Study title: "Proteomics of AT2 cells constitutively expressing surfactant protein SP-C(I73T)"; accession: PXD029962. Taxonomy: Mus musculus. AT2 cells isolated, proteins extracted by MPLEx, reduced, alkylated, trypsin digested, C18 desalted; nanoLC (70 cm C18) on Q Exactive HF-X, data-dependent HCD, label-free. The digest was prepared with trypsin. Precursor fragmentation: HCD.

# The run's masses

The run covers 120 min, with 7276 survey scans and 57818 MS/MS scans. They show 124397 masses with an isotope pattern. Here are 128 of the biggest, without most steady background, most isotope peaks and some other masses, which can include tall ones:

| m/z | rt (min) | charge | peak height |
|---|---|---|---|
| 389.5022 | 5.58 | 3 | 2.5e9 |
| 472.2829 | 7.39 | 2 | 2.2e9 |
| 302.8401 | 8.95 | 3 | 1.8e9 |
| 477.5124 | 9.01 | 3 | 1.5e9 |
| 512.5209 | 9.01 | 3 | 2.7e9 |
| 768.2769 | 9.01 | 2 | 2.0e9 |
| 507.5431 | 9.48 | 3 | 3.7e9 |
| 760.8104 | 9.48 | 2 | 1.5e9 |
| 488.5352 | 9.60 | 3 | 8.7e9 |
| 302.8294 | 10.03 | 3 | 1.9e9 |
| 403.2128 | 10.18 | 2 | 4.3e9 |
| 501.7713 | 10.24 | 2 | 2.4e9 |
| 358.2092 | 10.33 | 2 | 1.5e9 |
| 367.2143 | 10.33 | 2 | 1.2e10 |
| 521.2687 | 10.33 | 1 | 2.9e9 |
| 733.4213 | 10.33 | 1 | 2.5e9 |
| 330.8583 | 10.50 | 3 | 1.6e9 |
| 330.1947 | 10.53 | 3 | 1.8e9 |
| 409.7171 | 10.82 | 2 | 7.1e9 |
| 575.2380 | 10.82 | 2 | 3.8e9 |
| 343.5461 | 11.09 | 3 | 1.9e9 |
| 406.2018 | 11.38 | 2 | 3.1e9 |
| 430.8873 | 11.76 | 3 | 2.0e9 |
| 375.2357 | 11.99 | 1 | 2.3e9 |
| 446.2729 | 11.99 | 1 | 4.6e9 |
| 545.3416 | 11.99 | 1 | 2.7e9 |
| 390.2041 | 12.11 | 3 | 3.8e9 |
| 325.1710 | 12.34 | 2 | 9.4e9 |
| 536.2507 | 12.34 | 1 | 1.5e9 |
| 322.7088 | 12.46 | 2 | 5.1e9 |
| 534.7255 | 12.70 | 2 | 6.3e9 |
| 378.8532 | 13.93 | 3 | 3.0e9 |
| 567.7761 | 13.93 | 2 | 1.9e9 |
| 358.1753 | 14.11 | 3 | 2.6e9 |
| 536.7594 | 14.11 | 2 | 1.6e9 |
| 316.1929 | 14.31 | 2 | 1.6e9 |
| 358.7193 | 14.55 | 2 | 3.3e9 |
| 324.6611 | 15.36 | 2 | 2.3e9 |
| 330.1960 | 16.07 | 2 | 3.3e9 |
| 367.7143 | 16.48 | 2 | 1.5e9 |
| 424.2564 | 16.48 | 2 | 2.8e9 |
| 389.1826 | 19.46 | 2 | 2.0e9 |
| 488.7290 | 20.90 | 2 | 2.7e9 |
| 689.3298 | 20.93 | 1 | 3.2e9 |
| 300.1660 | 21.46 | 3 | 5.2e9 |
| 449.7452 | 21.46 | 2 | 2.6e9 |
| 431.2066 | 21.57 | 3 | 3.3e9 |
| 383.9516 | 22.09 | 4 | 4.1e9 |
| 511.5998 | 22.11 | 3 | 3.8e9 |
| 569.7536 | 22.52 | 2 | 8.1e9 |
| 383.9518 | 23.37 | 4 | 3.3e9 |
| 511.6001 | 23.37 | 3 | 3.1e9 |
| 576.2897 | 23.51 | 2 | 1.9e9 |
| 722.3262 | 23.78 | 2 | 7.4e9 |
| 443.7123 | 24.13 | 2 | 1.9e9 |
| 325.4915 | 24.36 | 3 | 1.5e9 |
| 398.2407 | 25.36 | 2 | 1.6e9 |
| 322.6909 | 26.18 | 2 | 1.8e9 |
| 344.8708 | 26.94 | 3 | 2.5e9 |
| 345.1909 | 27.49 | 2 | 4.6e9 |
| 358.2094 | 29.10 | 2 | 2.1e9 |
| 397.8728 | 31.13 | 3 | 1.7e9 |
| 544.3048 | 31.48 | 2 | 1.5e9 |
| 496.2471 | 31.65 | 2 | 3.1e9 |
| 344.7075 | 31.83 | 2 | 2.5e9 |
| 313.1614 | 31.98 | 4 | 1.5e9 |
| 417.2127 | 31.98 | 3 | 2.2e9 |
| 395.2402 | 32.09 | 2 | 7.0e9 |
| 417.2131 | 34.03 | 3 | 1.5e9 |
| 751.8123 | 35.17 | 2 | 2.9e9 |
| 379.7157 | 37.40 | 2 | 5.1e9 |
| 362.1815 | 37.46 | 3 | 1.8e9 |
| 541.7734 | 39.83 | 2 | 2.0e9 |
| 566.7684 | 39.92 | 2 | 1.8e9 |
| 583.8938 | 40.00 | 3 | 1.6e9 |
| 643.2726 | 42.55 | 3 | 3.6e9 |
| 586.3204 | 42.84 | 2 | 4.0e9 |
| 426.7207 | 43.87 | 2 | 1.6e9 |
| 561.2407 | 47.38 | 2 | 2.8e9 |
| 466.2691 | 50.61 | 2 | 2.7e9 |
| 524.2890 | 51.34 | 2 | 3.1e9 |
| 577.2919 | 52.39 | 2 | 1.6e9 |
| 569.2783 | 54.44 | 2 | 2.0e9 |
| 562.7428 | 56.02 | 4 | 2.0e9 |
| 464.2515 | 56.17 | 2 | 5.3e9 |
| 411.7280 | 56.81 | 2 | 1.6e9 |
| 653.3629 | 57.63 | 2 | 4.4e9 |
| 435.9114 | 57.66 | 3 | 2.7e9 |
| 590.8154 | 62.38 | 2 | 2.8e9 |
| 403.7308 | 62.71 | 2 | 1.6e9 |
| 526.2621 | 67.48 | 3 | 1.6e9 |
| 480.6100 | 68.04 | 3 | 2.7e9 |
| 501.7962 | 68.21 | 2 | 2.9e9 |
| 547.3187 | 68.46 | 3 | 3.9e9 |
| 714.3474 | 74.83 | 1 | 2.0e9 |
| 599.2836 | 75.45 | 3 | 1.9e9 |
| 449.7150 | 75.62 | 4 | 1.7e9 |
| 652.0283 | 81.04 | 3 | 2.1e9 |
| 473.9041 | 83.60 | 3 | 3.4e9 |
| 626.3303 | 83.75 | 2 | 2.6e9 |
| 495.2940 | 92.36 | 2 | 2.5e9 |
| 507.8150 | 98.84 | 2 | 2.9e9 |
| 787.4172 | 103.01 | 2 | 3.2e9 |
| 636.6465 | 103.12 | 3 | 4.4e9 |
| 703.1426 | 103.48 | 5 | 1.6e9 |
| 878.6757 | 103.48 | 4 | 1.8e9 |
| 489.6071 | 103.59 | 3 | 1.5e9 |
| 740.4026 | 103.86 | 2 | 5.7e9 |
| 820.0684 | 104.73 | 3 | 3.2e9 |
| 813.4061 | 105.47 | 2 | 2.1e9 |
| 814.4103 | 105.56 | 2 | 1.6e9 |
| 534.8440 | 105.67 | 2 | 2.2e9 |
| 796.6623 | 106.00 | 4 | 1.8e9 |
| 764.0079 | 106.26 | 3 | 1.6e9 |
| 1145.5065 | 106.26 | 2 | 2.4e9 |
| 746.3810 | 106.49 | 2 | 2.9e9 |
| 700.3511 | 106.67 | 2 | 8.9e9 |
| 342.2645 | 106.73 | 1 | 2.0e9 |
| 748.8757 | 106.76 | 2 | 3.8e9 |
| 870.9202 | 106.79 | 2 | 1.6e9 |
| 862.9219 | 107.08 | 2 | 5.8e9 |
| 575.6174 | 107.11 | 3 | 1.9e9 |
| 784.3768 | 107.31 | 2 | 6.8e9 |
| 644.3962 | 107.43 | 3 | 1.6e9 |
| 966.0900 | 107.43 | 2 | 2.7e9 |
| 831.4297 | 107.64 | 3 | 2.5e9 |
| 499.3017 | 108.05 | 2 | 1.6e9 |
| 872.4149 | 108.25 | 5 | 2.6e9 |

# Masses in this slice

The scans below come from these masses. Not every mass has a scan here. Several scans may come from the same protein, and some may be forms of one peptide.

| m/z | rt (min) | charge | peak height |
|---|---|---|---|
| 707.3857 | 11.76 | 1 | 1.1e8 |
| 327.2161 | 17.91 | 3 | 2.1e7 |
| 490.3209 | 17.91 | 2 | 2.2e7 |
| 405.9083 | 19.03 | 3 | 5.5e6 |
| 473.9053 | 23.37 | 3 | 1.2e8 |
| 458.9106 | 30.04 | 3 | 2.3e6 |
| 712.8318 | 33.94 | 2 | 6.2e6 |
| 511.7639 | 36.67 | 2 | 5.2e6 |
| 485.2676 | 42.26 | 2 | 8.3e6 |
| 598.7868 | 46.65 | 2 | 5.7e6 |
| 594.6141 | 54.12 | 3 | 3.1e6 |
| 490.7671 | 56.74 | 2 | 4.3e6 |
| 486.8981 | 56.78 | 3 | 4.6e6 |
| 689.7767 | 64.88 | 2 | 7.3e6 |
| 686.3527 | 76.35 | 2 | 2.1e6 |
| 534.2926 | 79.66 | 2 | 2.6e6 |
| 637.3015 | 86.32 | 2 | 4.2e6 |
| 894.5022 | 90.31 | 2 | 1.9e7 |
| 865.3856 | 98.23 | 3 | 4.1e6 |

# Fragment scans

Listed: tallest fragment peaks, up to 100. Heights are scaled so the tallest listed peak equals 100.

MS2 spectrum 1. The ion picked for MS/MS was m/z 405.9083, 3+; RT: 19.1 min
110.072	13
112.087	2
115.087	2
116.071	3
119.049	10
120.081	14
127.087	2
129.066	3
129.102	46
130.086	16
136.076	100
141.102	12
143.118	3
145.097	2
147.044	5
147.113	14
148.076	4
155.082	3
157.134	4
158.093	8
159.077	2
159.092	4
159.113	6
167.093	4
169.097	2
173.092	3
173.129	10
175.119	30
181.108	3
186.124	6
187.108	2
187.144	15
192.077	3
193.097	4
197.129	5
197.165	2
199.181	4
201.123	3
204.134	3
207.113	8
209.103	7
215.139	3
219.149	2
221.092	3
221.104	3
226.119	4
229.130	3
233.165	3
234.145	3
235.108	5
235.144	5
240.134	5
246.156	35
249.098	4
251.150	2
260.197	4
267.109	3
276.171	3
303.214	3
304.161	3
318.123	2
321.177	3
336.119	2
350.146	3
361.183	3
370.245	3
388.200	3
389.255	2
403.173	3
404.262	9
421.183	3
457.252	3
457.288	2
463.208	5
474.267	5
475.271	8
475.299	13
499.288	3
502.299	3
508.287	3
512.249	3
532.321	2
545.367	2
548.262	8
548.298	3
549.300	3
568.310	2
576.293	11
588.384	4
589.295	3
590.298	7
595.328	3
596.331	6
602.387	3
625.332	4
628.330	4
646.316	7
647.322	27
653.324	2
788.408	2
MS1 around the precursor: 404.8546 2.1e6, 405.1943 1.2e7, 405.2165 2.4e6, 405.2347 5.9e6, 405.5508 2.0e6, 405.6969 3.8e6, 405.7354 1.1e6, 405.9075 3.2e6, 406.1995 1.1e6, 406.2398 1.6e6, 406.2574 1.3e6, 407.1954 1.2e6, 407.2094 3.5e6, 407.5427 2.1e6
First choice: K[Carbamidomethyl]ALEELATKR, leaning, 80%; [Carbamidomethyl]-KALEELATKR, doubtful, 10%
Localization is not certain.
Peaks accounted for (top candidate):
- 112.087: R-17 immonium
- 120.081: b(2)-18^2
- 158.093: y(1)-17
- 175.119: y(1)
- 240.134: b(2)-17
- 303.214: y(2)
- 370.245: b(3)
- 404.262: y(3)
- 457.252: b(8)^2
- 457.288: y(4)-18
- 475.299: y(4)
- 499.288: b(4)
- 588.384: y(5)
- 628.330: b(5)

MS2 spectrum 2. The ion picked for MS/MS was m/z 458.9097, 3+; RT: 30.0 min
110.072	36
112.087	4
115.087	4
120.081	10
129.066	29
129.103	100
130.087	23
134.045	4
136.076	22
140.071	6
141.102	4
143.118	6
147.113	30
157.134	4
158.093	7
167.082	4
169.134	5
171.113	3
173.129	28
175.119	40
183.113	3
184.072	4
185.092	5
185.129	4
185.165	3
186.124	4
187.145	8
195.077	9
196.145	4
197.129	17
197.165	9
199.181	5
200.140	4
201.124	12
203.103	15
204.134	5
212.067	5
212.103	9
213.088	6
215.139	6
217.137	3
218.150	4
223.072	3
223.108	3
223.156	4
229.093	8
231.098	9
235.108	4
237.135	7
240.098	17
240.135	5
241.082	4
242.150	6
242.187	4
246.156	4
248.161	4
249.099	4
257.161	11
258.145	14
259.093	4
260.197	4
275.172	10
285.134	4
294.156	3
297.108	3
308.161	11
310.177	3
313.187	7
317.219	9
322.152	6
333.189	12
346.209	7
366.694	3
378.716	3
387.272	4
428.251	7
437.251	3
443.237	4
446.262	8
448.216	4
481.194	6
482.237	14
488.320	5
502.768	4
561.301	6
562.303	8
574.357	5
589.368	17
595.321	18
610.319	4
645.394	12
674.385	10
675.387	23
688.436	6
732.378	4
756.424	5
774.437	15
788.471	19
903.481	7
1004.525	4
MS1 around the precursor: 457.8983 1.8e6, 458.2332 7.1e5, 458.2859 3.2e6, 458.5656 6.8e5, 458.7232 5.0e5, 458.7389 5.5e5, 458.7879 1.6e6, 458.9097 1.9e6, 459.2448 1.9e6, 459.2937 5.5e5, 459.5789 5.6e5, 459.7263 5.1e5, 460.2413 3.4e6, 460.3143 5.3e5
First choice: EQLTEEAKEGIK, confident, 99%
Peaks accounted for:
- 129.103: y(1)-18
- 130.087: y(1)-17
- 147.113: y(1)
- 240.098: b(2)-18
- 241.082: b(2)-17
- 260.197: y(2)
- 317.219: y(3)
- 378.716: y(7)-18^2
- 428.251: y(4)-18
- 443.237: y(8)-18^2
- 446.262: y(4)
- 502.768: y(9)^2
- 574.357: y(5)
- 645.394: y(6)
- 756.424: y(7)-18
- 774.437: y(7)
- 903.481: y(8)
- 1004.525: y(9)
Further peaks fit a co-eluting peptide: KLILDSAR (2+, m/z 458.29): y(1) 175.119, b(2) 242.187, y(2) 246.156, y(3) 333.189, y(4) 448.216, y(5) 561.301, y(6) 674.385

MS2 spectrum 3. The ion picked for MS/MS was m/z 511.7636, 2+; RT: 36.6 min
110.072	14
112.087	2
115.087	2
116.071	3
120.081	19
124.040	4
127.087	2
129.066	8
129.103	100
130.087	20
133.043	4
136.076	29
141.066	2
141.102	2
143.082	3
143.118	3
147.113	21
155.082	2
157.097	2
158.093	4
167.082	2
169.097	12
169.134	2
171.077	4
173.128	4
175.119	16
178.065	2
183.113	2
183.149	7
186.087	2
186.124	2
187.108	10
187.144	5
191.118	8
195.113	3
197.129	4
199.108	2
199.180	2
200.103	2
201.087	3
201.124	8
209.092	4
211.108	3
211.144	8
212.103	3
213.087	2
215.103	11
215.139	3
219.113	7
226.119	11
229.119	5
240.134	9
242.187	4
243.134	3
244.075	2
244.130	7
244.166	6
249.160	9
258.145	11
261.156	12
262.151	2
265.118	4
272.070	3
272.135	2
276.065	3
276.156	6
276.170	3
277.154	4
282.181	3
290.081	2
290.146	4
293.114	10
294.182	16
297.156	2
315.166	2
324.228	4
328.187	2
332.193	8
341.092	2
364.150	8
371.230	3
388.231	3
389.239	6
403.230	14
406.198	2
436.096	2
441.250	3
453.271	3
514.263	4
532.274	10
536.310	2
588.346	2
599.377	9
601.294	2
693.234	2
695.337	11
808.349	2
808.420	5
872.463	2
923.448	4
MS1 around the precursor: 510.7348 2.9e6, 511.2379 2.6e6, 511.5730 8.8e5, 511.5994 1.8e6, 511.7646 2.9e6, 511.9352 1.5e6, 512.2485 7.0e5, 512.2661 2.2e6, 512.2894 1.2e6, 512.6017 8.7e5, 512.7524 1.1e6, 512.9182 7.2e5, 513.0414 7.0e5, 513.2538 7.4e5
First choice: VDLYEAANK, confident, 99%
Peaks accounted for:
- 129.103: y(1)-18
- 130.087: y(1)-17
- 136.076: Y immonium
- 147.113: y(1)
- 187.108: a(2)
- 215.103: b(2)
- 244.130: y(2)-17
- 261.156: y(2)
- 315.166: y(3)-17
- 328.187: b(3)
- 332.193: y(3)
- 364.150: YEA internal
- 403.230: y(4)
- 406.198: LYE internal
- 514.263: y(5)-18
- 532.274: y(5)
- 695.337: y(6)
- 808.420: y(7)
- 923.448: y(8)

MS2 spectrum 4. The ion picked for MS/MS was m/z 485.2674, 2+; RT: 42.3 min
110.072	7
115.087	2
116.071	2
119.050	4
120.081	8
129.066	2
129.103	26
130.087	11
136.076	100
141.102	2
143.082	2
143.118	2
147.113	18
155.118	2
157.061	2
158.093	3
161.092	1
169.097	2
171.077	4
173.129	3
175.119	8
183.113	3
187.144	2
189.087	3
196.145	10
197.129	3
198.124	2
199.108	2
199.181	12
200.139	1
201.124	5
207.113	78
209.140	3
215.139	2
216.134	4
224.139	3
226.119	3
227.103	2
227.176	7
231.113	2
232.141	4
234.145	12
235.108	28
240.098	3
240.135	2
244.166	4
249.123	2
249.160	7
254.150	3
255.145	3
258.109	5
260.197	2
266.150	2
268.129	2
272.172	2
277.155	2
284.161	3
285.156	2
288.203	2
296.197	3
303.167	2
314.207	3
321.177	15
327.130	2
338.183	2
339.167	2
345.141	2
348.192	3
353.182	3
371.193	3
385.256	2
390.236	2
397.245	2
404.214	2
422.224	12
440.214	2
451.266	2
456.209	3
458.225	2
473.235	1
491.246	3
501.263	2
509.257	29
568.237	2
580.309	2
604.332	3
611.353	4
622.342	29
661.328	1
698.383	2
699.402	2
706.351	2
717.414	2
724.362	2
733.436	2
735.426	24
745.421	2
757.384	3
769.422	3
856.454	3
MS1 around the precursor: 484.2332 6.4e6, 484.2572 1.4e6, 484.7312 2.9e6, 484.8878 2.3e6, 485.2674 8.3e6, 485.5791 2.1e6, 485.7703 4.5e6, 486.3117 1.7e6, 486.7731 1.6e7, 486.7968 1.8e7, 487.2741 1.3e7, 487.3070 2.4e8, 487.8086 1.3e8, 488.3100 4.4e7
First choice: AYLLSTSSK, confident, 99%
Peaks accounted for:
- 129.103: y(1)-18
- 130.087: y(1)-17
- 136.076: Y immonium
- 147.113: y(1)
- 161.092: ST-28 internal
- 171.077: ST-18 internal
- 173.129: LS-28 internal
- 183.113: LS-18 internal
- 189.087: ST internal
- 199.181: LL-28 internal
- 201.124: LS internal
- 207.113: a(2)
- 216.134: y(2)-18
- 227.176: LL internal
- 234.145: y(2)
- 235.108: b(2)
- 249.160: YL-28 internal
- 277.155: YL internal
- 296.197: LLS-18 internal
- 303.167: y(3)-18
- 314.207: LLS internal
- 321.177: y(3)
- 348.192: b(3)
- 390.236: YLL internal
- 404.214: y(4)-18
- 422.224: y(4)
- 491.246: y(5)-18
- 509.257: y(5)
- 604.332: y(6)-18
- 622.342: y(6)
- 717.414: y(7)-18
- 735.426: y(7)

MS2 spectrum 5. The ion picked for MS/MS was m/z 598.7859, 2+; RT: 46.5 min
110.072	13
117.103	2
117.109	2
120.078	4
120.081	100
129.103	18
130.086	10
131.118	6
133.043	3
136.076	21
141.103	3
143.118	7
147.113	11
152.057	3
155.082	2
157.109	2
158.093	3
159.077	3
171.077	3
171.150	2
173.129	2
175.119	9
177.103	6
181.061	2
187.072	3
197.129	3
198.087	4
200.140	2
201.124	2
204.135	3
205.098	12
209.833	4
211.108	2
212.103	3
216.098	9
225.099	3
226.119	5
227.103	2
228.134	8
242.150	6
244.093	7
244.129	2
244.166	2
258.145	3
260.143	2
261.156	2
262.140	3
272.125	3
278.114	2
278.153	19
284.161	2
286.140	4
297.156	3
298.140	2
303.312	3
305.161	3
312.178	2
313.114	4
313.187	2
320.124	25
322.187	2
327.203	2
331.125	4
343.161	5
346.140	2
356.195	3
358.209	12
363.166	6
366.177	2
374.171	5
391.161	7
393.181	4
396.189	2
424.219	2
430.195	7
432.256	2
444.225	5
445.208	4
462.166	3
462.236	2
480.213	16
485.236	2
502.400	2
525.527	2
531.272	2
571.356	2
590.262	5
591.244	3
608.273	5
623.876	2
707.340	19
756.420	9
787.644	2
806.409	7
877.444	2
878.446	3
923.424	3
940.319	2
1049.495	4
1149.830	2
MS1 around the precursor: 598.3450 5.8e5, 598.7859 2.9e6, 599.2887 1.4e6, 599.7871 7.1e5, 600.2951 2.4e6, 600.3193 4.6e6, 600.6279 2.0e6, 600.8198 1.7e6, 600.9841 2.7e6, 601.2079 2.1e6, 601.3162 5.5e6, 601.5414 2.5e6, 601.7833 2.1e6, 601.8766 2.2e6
First choice: FGDAVVQSDMK, confident, 99%
Peaks accounted for:
- 120.081: F immonium
- 129.103: y(1)-18
- 130.086: y(1)-17
- 147.113: y(1)
- 159.077: DA-28 internal
- 177.103: a(2)
- 187.072: DA internal
- 198.087: QS-18 internal
- 200.140: VQ-28 internal
- 205.098: b(2)
- 216.098: QS internal
- 228.134: VQ internal
- 244.093: GDA internal
- 260.143: y(2)-18
- 278.153: y(2)
- 286.140: DAV internal
- 313.114: QSD-18 internal
- 320.124: b(3)
- 327.203: VVQ internal
- 331.125: QSD internal
- 343.161: GDAV internal
- 363.166: a(4)
- 391.161: b(4)
- 393.181: y(3)
- 430.195: VQSD internal
- 462.166: QSDM internal
- 480.213: y(4)
- 591.244: y(5)-17
- 608.273: y(5)
- 707.340: y(6)
- 806.409: y(7)
- 877.444: y(8)
- 1049.495: y(10)

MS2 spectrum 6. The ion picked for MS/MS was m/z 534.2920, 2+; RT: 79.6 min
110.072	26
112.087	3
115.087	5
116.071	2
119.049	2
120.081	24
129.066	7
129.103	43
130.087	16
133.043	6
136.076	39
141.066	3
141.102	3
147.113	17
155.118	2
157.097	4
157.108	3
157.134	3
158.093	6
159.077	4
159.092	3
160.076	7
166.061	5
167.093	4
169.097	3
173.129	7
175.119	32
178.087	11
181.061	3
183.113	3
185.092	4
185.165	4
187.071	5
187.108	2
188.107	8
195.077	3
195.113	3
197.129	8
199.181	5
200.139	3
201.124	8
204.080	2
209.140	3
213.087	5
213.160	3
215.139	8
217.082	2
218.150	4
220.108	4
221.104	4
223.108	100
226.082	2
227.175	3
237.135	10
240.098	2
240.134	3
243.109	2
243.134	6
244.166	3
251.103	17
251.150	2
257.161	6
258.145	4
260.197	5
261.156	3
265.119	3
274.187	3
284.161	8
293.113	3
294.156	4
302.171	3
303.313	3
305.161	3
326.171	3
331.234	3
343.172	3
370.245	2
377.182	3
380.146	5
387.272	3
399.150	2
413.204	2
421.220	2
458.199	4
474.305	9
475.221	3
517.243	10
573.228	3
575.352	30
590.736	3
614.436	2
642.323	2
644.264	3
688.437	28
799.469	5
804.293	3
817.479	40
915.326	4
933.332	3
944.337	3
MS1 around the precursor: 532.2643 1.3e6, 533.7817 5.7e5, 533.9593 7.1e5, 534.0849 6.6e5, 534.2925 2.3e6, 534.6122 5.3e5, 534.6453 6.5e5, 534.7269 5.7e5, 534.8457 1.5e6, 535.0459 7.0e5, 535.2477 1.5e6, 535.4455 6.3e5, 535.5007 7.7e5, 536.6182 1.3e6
First choice: SYEITSLVR, confident, 99%
Peaks accounted for:
- 112.087: R-17 immonium
- 136.076: Y immonium
- 157.108: y(1)-18
- 158.093: y(1)-17
- 173.129: SL-28 internal
- 175.119: y(1)
- 183.113: SL-18 internal
- 185.165: LV-28 internal
- 197.129: IT-18 internal
- 201.124: SL internal
- 213.160: LV internal
- 215.139: IT internal
- 223.108: a(2)
- 243.134: EI internal
- 251.103: b(2)
- 257.161: y(2)-17
- 265.119: YE-28 internal
- 274.187: y(2)
- 284.161: ITS-18 internal
- 293.113: YE internal
- 302.171: ITS internal
- 370.245: y(3)-17
- 380.146: b(3)
- 387.272: y(3)
- 474.305: y(4)
- 475.221: b(4)-18
- 575.352: y(5)
- 688.437: y(6)
- 799.469: y(7)-18
- 817.479: y(7)

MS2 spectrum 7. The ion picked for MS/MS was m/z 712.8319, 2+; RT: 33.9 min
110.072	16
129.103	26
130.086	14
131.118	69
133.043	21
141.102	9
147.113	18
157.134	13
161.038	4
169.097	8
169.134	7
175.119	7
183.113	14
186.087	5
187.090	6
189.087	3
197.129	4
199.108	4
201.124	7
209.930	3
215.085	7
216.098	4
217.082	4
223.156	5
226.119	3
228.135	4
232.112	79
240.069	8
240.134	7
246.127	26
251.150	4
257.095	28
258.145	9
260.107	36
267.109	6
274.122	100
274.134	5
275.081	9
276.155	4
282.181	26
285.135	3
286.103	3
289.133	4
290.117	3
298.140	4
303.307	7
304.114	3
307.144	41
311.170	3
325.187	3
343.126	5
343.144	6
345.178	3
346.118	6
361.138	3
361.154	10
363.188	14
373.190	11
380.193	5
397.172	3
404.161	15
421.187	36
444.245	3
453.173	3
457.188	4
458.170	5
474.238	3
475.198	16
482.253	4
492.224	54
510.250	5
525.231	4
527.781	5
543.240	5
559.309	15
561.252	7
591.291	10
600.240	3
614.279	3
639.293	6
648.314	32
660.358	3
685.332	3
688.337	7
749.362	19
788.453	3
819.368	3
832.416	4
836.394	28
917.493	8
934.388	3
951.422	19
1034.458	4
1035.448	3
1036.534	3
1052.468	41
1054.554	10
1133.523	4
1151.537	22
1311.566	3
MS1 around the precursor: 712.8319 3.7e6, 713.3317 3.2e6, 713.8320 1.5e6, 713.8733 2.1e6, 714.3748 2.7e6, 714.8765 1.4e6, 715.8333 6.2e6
First choice: IC[Carbamidomethyl]VTDSTGVANC[Carbamidomethyl]K, confident, 99%
Peaks accounted for:
- 129.103: y(1)-18
- 130.086: y(1)-17
- 133.043: C(cam) immonium
- 147.113: y(1)
- 183.113: VT-18 internal
- 186.087: AN internal
- 189.087: ST internal
- 201.124: VT internal
- 217.082: TD internal
- 228.135: GVA internal
- 232.112: C[Carbamidomethyl]V-28 internal
- 240.134: TGV-18 internal
- 246.127: a(2)
- 258.145: TGV internal
- 260.107: C[Carbamidomethyl]V internal
- 274.122: b(2)
- 275.081: NC[Carbamidomethyl] internal
- 286.103: TDS-18 internal
- 289.133: y(2)-18
- 290.117: y(2)-17
- 304.114: TDS internal
- 307.144: y(2)
- 343.144: C[Carbamidomethyl]VT-18 internal
- 345.178: STGV internal
- 346.118: ANC[Carbamidomethyl] internal
- 361.138: DSTG internal
- 361.154: C[Carbamidomethyl]VT internal
- 373.190: b(3)
- 404.161: y(3)-17
- 421.187: y(3)
- 474.238: b(4)
- 475.198: y(4)-17
- 492.224: y(4)
- 591.291: y(5)
- 648.314: y(6)
- 749.362: y(7)
- 819.368: y(8)-17
- 836.394: y(8)
- 934.388: y(9)-17
- 951.422: y(9)
- 1034.458: y(10)-18
- 1035.448: y(10)-17
- 1052.468: y(10)
- 1133.523: y(11)-18
- 1151.537: y(11)
- 1311.566: y(12)

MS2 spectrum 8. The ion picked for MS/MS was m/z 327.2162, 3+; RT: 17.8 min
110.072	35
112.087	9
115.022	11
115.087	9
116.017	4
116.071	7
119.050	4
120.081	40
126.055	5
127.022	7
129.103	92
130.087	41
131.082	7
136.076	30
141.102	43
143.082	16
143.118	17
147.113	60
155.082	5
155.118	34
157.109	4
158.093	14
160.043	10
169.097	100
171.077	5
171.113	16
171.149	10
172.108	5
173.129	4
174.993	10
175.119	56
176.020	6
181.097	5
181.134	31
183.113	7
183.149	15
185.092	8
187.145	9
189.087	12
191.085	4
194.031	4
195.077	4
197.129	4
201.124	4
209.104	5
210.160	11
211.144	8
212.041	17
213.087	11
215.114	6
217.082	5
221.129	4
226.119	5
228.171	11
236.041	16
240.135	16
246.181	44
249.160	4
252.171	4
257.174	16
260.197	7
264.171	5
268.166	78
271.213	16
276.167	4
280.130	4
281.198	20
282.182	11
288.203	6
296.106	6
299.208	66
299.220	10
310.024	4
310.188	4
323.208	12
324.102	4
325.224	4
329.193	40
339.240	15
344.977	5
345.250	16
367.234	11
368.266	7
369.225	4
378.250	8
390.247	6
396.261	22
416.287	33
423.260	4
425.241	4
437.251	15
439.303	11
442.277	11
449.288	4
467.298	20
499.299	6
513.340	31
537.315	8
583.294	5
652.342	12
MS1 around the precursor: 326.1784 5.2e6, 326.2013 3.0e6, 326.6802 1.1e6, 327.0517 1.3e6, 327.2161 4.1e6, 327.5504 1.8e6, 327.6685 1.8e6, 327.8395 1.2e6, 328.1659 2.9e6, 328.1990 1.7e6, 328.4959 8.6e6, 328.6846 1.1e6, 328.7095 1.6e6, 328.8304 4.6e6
First choice: KVAPAPAVVK, confident, 99%
Peaks accounted for:
- 129.103: y(1)-18
- 130.087: y(1)-17
- 141.102: b(3)-18^2
- 147.113: y(1)
- 173.129: y(3)^2
- 210.160: b(2)-18
- 211.144: b(2)-17
- 228.171: b(2)
- 240.135: APA internal
- 246.181: y(2)
- 257.174: y(5)^2
- 268.166: VAP internal
- 271.213: a(3)
- 281.198: b(3)-18
- 282.182: b(3)-17
- 299.208: b(3)
- 345.250: y(3)
- 367.234: PAVV internal
- 368.266: a(4)
- 378.250: b(4)-18
- 396.261: b(4)
- 416.287: y(4)
- 439.303: a(5)
- 449.288: b(5)-18
- 467.298: b(5)
- 513.340: y(5)

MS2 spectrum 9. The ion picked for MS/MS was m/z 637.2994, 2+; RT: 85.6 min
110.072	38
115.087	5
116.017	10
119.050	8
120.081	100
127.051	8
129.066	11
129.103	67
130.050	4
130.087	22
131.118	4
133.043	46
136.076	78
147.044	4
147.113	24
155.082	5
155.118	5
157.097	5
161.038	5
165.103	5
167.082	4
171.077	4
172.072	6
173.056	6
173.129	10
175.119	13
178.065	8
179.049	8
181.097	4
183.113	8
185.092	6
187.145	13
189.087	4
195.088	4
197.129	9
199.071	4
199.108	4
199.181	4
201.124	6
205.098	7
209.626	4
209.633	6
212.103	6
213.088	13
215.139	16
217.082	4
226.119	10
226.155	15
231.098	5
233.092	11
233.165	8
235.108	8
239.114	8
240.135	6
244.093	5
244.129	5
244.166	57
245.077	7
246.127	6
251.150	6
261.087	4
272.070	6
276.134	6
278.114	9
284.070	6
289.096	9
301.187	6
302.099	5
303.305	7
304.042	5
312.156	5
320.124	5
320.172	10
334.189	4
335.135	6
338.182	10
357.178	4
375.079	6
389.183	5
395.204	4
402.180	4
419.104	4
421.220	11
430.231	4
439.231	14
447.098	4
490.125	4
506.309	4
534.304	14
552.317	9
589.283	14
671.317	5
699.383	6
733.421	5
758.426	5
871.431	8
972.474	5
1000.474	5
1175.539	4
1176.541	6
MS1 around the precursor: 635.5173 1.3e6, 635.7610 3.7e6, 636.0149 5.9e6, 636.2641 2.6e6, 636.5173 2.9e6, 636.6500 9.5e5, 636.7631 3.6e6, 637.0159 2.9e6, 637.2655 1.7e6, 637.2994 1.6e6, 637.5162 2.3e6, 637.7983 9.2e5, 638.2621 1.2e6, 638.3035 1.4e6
First choice: no peptide assigned

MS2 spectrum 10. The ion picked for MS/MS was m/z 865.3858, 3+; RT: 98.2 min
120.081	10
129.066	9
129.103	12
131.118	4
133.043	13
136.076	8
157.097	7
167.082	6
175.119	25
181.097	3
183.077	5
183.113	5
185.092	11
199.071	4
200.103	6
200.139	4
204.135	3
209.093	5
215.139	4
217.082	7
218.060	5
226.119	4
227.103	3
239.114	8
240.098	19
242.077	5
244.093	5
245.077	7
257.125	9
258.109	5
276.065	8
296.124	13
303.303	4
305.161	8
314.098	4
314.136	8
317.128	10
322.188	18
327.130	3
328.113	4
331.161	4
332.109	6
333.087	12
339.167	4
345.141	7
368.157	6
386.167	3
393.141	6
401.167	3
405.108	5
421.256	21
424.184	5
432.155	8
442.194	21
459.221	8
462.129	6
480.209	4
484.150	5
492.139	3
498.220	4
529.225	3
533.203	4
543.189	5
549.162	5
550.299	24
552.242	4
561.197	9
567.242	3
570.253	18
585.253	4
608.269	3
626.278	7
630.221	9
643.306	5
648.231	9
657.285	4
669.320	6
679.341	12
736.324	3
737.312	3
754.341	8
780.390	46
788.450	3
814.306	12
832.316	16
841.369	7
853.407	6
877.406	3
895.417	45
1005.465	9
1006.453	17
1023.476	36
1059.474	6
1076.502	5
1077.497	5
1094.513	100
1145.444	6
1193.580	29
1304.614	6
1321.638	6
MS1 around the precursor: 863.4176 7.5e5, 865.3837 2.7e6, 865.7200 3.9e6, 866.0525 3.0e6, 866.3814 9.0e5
First choice: VGC[Carbamidomethyl]DESPSPSEQQVAQDTEEVFR, confident, 99%
Peaks accounted for:
- 120.081: F immonium
- 129.103: a(2)
- 133.043: C(cam) immonium
- 157.097: b(2)
- 167.082: SP-18 internal
- 175.119: y(1)
- 185.092: SP internal
- 199.071: ES-18 internal
- 200.103: AQ internal
- 217.082: ES internal
- 218.060: GC[Carbamidomethyl] internal
- 240.098: EQ-18 internal
- 244.093: QD internal
- 245.077: DE internal
- 257.125: QQ internal
- 258.109: EQ internal
- 276.065: C[Carbamidomethyl]D internal
- 296.124: ESP-18 internal
- 305.161: y(2)-17
- 314.098: DES-18 internal
- 314.136: ESP internal
- 317.128: b(3)
- 322.188: y(2)
- 327.130: SEQ-18 internal
- 332.109: DES internal
- 333.087: GC[Carbamidomethyl]D internal
- 345.141: SEQ internal
- 368.157: EQQ-18 internal
- 386.167: EQQ internal
- 401.167: ESPS internal
- 405.108: C[Carbamidomethyl]DE internal
- 421.256: y(3)
- 432.155: b(4)
- 442.194: PSEQ internal
- 462.129: GC[Carbamidomethyl]DE internal
- 492.139: C[Carbamidomethyl]DES internal
- 498.220: PSPSE internal
- 533.203: a(5)
- 543.189: b(5)-18
- 550.299: y(4)
- 561.197: b(5)
- 570.253: PSEQQ internal
- 626.278: PSPSEQ internal
- 630.221: b(6)-18
- 648.231: b(6)
- 669.320: PSEQQV internal
- 679.341: y(5)
- 780.390: y(6)
- 814.306: b(8)-18
- 832.316: b(8)
- 877.406: y(7)-18
- 895.417: y(7)
- 1005.465: y(8)-18
- 1006.453: y(8)-17
- 1023.476: y(8)
- 1076.502: y(9)-18
- 1077.497: y(9)-18+i
- 1094.513: y(9)
- 1145.444: b(11)
- 1193.580: y(10)
- 1304.614: y(11)-17
- 1321.638: y(11)

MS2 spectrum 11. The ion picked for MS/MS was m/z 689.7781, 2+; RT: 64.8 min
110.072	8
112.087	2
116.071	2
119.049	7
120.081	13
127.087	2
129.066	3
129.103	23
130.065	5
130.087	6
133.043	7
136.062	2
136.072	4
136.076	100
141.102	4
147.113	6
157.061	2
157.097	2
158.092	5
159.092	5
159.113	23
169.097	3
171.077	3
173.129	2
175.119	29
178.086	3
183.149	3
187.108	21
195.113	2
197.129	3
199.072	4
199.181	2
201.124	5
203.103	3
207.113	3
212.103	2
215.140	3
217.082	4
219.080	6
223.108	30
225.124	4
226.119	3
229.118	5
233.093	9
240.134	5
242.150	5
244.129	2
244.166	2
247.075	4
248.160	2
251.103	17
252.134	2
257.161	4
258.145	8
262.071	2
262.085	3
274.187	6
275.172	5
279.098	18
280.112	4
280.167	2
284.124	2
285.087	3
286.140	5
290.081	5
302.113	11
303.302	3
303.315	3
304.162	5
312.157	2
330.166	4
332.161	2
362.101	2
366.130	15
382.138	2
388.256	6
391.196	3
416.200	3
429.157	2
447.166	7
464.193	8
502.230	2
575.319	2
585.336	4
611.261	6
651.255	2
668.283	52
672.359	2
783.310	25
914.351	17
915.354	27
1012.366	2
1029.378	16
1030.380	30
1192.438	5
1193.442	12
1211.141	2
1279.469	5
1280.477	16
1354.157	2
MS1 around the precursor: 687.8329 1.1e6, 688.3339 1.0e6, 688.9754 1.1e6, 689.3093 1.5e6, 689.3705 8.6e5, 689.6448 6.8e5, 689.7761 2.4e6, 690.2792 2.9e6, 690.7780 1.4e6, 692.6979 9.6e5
First choice: VSYDMDGFC[Carbamidomethyl]ER, confident, 99%
Peaks accounted for:
- 112.087: R-17 immonium
- 120.081: F immonium
- 133.043: C(cam) immonium
- 136.076: Y immonium
- 158.092: y(1)-17
- 159.113: a(2)
- 169.097: b(2)-18
- 175.119: y(1)
- 187.108: b(2)
- 219.080: DM-28 internal
- 223.108: SY-28 internal
- 233.093: SY-18 internal
- 247.075: DM internal
- 251.103: SY internal
- 262.085: C[Carbamidomethyl]E-28 internal
- 279.098: YD internal
- 290.081: C[Carbamidomethyl]E internal
- 304.162: y(2)
- 332.161: b(3)-18
- 362.101: DMD internal
- 366.130: SYD internal
- 447.166: y(3)-17
- 464.193: y(3)
- 611.261: y(4)
- 651.255: y(5)-17
- 668.283: y(5)
- 783.310: y(6)
- 914.351: y(7)
- 915.354: b(8)
- 1029.378: y(8)
- 1192.438: y(9)
- 1279.469: y(10)

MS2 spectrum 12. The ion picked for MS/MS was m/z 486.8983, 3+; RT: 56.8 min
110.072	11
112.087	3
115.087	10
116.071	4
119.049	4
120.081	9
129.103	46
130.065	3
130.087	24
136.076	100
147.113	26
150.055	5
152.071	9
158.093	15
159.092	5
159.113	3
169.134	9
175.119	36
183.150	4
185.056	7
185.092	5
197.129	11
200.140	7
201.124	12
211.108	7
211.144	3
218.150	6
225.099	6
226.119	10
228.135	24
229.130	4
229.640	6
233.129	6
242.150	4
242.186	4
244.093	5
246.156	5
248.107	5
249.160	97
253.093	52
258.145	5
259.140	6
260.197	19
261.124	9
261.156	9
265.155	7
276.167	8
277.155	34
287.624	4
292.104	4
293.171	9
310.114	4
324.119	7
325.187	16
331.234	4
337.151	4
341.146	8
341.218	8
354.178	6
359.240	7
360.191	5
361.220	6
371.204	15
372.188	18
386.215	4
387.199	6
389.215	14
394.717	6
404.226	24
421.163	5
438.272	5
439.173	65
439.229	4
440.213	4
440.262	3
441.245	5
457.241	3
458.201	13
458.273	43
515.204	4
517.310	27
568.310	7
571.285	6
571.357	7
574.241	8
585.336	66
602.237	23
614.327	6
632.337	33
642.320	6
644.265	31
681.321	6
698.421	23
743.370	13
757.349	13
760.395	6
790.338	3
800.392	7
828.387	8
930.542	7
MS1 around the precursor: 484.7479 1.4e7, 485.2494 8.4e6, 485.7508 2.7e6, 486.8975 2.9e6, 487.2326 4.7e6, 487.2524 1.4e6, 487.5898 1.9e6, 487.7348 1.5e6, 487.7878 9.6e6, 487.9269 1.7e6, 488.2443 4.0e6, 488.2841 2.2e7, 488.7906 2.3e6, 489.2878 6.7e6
First choice: DHWYPQDLQTR, confident, 99%
Peaks accounted for:
- 110.072: H immonium
- 112.087: R-17 immonium
- 136.076: Y immonium
- 158.093: y(1)-17
- 159.092: W immonium
- 175.119: y(1)
- 225.099: a(2)
- 253.093: b(2)
- 259.140: y(2)-17
- 276.167: y(2)
- 341.146: b(5)-18^2
- 372.188: y(6)-17^2
- 386.215: y(3)-18
- 387.199: y(3)-17
- 404.226: y(3)
- 421.163: b(3)-18
- 439.173: b(3)
- 517.310: y(4)
- 574.241: a(4)
- 602.237: b(4)
- 614.327: y(5)-18
- 632.337: y(5)
- 743.370: y(6)-17
- 760.395: y(6)

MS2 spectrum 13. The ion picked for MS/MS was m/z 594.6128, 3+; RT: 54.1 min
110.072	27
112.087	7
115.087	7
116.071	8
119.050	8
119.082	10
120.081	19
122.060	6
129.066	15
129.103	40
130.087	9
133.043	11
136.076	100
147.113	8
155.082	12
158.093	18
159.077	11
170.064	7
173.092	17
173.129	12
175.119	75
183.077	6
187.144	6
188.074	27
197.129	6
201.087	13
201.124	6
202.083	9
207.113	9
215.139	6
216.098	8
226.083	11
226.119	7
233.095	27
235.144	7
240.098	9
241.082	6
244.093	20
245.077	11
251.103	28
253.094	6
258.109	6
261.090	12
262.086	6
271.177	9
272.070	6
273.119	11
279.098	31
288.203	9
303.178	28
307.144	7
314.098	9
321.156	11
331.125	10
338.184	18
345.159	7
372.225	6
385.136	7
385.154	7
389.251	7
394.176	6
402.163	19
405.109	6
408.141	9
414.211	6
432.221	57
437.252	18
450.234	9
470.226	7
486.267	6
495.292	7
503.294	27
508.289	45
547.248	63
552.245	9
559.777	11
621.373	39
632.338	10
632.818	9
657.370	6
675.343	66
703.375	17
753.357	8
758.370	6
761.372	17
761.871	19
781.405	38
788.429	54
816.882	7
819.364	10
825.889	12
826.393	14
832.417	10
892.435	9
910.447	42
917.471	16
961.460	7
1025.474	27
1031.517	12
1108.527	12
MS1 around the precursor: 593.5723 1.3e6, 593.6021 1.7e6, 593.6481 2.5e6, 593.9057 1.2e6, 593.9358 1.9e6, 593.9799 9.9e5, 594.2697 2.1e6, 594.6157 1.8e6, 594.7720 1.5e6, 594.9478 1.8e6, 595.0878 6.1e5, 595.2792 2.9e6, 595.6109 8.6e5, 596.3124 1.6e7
First choice: MEQERFEEAENTLR, confident, 99%
Peaks accounted for:
- 112.087: R-17 immonium
- 120.081: F immonium
- 158.093: y(1)-17
- 175.119: y(1)
- 233.095: a(2)
- 261.090: b(2)
- 271.177: y(2)-17
- 288.203: y(2)
- 372.225: y(3)-17
- 389.251: y(3)
- 486.267: y(4)-17
- 503.294: y(4)
- 632.338: y(5)
- 632.818: y(10)^2
- 703.375: y(6)
- 761.372: y(12)^2
- 761.871: y(12)^2+i
- 816.882: y(13)-18^2
- 825.889: y(13)^2
- 826.393: y(13)^2+i
- 832.417: y(7)
- 961.460: y(8)
- 1108.527: y(9)
Further peaks fit a co-eluting peptide: YDEC[Carbamidomethyl]LAVYR (2+, m/z 594.77): b(2) 279.098, y(2) 338.184, b(3) 408.141, y(3) 437.252, y(4) 508.289, y(5) 621.373, y(6) 781.405, y(7) 910.447, y(8) 1025.474

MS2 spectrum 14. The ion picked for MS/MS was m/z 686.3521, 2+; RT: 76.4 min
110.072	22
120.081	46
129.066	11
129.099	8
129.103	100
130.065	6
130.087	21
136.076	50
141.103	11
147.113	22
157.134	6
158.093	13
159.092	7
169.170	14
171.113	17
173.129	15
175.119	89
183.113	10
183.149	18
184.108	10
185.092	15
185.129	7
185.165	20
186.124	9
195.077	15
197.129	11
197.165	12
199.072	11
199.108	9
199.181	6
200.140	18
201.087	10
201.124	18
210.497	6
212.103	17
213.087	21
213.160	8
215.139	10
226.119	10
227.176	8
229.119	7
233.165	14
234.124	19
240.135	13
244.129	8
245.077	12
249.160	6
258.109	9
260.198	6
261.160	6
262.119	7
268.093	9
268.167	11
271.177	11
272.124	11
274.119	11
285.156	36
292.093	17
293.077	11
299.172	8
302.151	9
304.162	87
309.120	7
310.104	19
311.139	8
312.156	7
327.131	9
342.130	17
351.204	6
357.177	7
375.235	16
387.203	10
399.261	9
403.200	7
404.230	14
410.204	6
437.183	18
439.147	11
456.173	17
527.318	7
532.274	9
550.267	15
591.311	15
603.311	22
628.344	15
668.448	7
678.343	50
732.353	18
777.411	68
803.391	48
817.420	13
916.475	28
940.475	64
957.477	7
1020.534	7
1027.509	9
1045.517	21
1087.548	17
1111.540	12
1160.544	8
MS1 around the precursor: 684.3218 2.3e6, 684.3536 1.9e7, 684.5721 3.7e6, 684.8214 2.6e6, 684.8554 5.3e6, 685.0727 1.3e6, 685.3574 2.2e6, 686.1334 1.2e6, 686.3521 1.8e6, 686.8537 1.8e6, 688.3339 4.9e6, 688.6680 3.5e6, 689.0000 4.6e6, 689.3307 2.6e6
First choice: LGNFYVSSESIR, confident, 99%
Peaks accounted for:
- 120.081: F immonium
- 136.076: Y immonium
- 158.093: y(1)-17
- 171.113: b(2)
- 175.119: y(1)
- 271.177: y(2)-17
- 285.156: b(3)
- 375.235: y(3)
- 591.311: y(5)
- 678.343: y(6)
- 777.411: y(7)
- 940.475: y(8)
- 1087.548: y(9)

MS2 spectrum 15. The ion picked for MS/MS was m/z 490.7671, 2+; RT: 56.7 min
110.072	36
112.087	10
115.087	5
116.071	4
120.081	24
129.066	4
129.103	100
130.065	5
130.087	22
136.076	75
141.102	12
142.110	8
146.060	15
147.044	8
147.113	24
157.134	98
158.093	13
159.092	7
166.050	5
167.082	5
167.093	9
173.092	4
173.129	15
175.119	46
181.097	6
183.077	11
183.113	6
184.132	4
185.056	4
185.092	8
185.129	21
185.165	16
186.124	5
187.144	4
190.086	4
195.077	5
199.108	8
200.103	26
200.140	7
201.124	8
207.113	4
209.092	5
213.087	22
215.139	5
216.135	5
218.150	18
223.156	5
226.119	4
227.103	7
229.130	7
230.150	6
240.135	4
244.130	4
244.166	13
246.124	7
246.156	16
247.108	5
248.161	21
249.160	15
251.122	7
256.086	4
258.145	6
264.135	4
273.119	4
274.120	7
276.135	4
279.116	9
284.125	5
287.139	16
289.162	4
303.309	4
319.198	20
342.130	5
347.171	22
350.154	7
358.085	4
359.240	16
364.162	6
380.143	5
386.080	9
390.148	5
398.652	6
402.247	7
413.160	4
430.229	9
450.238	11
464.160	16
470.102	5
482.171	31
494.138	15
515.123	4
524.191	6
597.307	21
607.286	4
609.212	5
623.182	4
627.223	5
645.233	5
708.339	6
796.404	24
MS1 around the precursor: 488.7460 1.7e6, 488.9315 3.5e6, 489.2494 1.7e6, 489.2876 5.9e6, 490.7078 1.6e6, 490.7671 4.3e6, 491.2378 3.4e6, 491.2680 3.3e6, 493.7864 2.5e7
First choice: AIAQFMATK, confident, 99%
Peaks accounted for:
- 120.081: F immonium
- 129.103: y(1)-18
- 130.087: y(1)-17
- 147.113: y(1)
- 157.134: a(2)
- 185.129: b(2)
- 230.150: y(2)-18
- 248.161: y(2)
- 319.198: y(3)
- 347.171: AQF internal
- 350.154: FMA internal
- 450.238: y(4)
- 597.307: y(5)
- 708.339: y(6)-17
- 796.404: y(7)

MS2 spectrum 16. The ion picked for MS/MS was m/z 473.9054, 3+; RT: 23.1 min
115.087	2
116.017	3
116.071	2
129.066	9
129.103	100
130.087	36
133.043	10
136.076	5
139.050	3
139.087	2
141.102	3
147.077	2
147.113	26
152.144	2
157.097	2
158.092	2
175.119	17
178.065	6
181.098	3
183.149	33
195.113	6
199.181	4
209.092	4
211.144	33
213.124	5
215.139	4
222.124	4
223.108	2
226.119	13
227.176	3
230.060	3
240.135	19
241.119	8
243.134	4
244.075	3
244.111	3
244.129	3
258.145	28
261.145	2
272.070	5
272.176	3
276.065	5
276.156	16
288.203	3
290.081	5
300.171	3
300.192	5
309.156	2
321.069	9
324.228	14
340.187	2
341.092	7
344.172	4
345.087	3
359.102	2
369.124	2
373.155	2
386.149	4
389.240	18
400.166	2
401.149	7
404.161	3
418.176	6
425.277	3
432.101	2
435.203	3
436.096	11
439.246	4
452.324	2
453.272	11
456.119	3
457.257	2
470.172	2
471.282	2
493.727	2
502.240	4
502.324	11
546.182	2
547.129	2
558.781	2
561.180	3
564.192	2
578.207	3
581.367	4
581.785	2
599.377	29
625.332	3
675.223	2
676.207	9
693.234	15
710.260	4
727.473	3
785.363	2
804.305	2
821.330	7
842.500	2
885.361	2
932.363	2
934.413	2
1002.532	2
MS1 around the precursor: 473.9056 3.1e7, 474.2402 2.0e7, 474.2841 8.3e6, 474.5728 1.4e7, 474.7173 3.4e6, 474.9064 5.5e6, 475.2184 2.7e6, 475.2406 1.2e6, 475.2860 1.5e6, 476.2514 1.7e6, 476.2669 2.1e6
First choice: unidentified

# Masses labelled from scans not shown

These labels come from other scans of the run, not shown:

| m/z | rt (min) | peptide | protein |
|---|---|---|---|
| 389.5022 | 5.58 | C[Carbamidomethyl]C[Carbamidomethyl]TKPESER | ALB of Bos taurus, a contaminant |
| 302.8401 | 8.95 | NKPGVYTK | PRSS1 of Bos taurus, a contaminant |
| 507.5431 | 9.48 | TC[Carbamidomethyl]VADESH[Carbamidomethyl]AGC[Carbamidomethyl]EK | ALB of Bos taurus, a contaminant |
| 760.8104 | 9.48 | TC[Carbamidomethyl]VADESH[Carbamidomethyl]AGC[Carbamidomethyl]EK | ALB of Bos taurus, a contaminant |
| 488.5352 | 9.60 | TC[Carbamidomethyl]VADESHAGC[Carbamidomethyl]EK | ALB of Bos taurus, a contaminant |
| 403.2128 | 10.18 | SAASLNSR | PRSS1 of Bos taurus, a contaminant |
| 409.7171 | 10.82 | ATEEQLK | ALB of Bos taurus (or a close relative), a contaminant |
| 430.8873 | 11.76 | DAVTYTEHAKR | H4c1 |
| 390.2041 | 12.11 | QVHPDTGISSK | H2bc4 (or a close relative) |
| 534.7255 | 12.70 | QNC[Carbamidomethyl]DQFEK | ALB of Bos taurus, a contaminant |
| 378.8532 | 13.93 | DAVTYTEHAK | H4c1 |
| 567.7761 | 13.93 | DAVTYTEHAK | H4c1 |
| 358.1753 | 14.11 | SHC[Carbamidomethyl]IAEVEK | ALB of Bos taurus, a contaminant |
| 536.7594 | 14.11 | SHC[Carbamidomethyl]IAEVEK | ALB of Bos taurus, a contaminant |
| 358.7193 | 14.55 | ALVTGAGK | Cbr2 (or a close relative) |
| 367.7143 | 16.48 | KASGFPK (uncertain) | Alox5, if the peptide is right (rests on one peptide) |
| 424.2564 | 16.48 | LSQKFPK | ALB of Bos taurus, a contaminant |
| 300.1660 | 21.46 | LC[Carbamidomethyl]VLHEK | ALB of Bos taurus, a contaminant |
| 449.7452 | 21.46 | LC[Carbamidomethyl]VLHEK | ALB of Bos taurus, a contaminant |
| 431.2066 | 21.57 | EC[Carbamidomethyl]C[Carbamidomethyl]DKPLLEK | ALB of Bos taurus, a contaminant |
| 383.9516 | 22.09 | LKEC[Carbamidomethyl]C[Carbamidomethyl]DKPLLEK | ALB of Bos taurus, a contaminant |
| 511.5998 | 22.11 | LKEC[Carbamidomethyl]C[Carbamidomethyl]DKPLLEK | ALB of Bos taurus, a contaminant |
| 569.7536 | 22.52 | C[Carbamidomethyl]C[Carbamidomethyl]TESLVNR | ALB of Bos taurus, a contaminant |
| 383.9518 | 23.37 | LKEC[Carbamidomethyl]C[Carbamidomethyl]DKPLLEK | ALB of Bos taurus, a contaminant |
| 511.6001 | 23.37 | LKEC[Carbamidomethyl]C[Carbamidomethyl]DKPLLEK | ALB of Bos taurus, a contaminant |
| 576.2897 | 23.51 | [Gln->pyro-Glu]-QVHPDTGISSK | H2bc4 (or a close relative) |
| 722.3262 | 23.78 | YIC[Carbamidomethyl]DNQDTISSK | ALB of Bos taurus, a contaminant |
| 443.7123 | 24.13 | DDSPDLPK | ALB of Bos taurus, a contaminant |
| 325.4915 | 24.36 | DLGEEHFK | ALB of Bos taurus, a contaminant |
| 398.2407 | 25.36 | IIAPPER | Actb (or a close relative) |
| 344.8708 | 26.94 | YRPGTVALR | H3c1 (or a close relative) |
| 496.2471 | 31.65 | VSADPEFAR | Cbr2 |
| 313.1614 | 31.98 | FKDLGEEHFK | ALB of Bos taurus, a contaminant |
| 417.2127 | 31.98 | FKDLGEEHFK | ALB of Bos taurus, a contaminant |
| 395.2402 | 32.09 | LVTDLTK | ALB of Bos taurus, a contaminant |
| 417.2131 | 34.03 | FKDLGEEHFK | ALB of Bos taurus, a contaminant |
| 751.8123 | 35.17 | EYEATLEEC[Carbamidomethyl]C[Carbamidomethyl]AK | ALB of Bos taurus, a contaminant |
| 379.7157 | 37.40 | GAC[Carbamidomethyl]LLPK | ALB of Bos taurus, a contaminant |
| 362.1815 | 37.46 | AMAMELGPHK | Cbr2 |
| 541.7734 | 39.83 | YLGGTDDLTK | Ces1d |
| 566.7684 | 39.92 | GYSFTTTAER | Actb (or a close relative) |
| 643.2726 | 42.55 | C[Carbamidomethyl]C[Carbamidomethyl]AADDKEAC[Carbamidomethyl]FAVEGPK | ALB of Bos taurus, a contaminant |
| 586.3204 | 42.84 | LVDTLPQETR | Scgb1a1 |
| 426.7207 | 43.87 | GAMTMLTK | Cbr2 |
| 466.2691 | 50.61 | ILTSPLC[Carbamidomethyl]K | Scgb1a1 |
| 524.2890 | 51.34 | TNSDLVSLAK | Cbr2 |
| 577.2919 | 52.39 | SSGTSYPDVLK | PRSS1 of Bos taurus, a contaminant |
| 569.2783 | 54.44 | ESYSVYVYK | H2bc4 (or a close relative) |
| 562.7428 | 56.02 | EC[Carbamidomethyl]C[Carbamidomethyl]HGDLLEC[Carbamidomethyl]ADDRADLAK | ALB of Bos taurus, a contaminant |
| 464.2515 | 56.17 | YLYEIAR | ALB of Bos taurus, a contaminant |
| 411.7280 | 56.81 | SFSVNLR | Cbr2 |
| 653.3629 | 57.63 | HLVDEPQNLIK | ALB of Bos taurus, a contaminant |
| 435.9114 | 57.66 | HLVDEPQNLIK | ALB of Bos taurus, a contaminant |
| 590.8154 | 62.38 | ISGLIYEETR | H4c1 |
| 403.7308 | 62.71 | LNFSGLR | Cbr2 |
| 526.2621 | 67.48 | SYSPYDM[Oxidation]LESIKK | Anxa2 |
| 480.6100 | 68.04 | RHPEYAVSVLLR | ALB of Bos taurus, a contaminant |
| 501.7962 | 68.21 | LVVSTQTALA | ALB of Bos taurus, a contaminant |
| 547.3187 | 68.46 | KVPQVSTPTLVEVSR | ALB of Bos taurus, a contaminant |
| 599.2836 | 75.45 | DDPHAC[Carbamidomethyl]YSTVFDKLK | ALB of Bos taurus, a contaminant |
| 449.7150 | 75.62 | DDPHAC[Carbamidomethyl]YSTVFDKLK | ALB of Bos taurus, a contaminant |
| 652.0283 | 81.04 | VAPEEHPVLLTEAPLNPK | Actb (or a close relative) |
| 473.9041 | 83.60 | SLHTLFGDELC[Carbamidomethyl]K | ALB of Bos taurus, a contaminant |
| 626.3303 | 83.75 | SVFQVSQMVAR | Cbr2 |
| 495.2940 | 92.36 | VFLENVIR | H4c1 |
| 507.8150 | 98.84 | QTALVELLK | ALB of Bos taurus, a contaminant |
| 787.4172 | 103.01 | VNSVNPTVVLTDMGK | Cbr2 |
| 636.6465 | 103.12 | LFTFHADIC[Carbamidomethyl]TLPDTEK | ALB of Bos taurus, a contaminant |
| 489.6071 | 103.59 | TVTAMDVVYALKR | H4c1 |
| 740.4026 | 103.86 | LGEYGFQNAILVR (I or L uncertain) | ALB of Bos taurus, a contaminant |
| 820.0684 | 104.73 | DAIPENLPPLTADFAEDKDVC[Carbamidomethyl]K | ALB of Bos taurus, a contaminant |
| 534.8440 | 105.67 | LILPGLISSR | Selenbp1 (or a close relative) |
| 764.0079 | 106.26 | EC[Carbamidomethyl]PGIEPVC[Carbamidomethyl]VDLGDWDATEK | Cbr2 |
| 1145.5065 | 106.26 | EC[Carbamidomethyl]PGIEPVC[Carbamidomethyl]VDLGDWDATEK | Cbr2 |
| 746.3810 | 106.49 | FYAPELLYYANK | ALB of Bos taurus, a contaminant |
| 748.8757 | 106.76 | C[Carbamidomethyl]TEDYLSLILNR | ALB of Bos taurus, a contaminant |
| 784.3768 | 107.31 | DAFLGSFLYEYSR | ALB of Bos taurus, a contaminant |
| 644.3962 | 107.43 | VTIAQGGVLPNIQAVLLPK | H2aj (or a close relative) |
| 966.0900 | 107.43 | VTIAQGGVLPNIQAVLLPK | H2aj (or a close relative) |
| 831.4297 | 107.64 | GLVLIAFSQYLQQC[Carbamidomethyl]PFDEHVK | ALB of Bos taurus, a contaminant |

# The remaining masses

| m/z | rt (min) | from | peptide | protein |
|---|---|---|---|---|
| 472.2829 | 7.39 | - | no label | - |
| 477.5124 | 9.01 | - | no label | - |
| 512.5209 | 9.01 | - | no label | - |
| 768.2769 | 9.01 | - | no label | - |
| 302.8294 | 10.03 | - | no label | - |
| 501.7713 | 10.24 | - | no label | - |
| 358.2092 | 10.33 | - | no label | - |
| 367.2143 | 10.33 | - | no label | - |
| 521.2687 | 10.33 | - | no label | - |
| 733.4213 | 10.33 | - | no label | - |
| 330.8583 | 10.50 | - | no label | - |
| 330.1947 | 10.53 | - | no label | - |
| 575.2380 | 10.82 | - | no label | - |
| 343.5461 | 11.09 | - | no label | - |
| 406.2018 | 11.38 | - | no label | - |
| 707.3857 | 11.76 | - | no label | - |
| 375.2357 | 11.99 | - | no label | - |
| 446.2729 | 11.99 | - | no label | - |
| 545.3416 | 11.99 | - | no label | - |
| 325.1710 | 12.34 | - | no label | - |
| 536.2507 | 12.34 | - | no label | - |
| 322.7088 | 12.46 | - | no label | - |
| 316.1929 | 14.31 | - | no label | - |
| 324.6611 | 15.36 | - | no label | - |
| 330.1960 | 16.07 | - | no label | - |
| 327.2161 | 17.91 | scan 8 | KVAPAPAVVK | Rpl7a |
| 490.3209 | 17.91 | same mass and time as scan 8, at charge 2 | KVAPAPAVVK | Rpl7a |
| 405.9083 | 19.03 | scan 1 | K[Carbamidomethyl]ALEELATKR (site uncertain) | Tppp3 |
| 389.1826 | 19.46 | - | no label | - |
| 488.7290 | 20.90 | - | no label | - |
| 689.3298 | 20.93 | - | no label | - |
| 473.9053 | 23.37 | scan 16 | no label | - |
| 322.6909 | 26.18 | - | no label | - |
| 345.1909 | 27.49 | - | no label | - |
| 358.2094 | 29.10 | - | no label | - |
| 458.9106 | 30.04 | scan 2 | EQLTEEAKEGIK | Dnajb11 |
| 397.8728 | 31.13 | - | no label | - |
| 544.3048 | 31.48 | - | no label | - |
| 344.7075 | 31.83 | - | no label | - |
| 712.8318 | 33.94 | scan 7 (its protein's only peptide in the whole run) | IC[Carbamidomethyl]VTDSTGVANC[Carbamidomethyl]K | Cldn10 (rests on one peptide) |
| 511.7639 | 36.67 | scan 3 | VDLYEAANK | Ptges2 |
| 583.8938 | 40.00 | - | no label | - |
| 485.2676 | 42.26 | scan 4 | AYLLSTSSK | Rsph4a |
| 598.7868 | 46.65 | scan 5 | FGDAVVQSDMK | Hspa1a (or a close relative) |
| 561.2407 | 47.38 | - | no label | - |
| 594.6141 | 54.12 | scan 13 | MEQERFEEAENTLR | Cluap1 |
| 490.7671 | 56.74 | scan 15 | AIAQFMATK | Cluap1 |
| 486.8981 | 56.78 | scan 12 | DHWYPQDLQTR | Gstt3 |
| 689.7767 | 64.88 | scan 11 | VSYDMDGFC[Carbamidomethyl]ER | Myo1e |
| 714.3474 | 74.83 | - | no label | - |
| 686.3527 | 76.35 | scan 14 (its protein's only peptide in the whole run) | LGNFYVSSESIR | Pik3ap1 (rests on one peptide) |
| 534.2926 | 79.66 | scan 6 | SYEITSLVR | Smpd4 |
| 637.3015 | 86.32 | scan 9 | no label | - |
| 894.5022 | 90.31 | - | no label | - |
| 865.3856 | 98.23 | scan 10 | VGC[Carbamidomethyl]DESPSPSEQQVAQDTEEVFR | Bak1 |
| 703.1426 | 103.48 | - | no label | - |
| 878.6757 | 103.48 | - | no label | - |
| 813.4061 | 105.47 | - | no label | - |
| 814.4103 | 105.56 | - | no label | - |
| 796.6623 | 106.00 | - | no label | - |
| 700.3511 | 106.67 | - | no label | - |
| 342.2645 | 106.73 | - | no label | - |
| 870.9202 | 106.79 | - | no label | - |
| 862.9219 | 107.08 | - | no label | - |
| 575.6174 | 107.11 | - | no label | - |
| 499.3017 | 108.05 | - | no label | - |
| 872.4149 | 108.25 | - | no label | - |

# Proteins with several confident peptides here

- Scans 13 and 15: 2 peptides of Clusterin-associated protein 1 (Cluap1, Q8R3P7). These scans cover residues 68-76 and 279-292 of its 413 residues.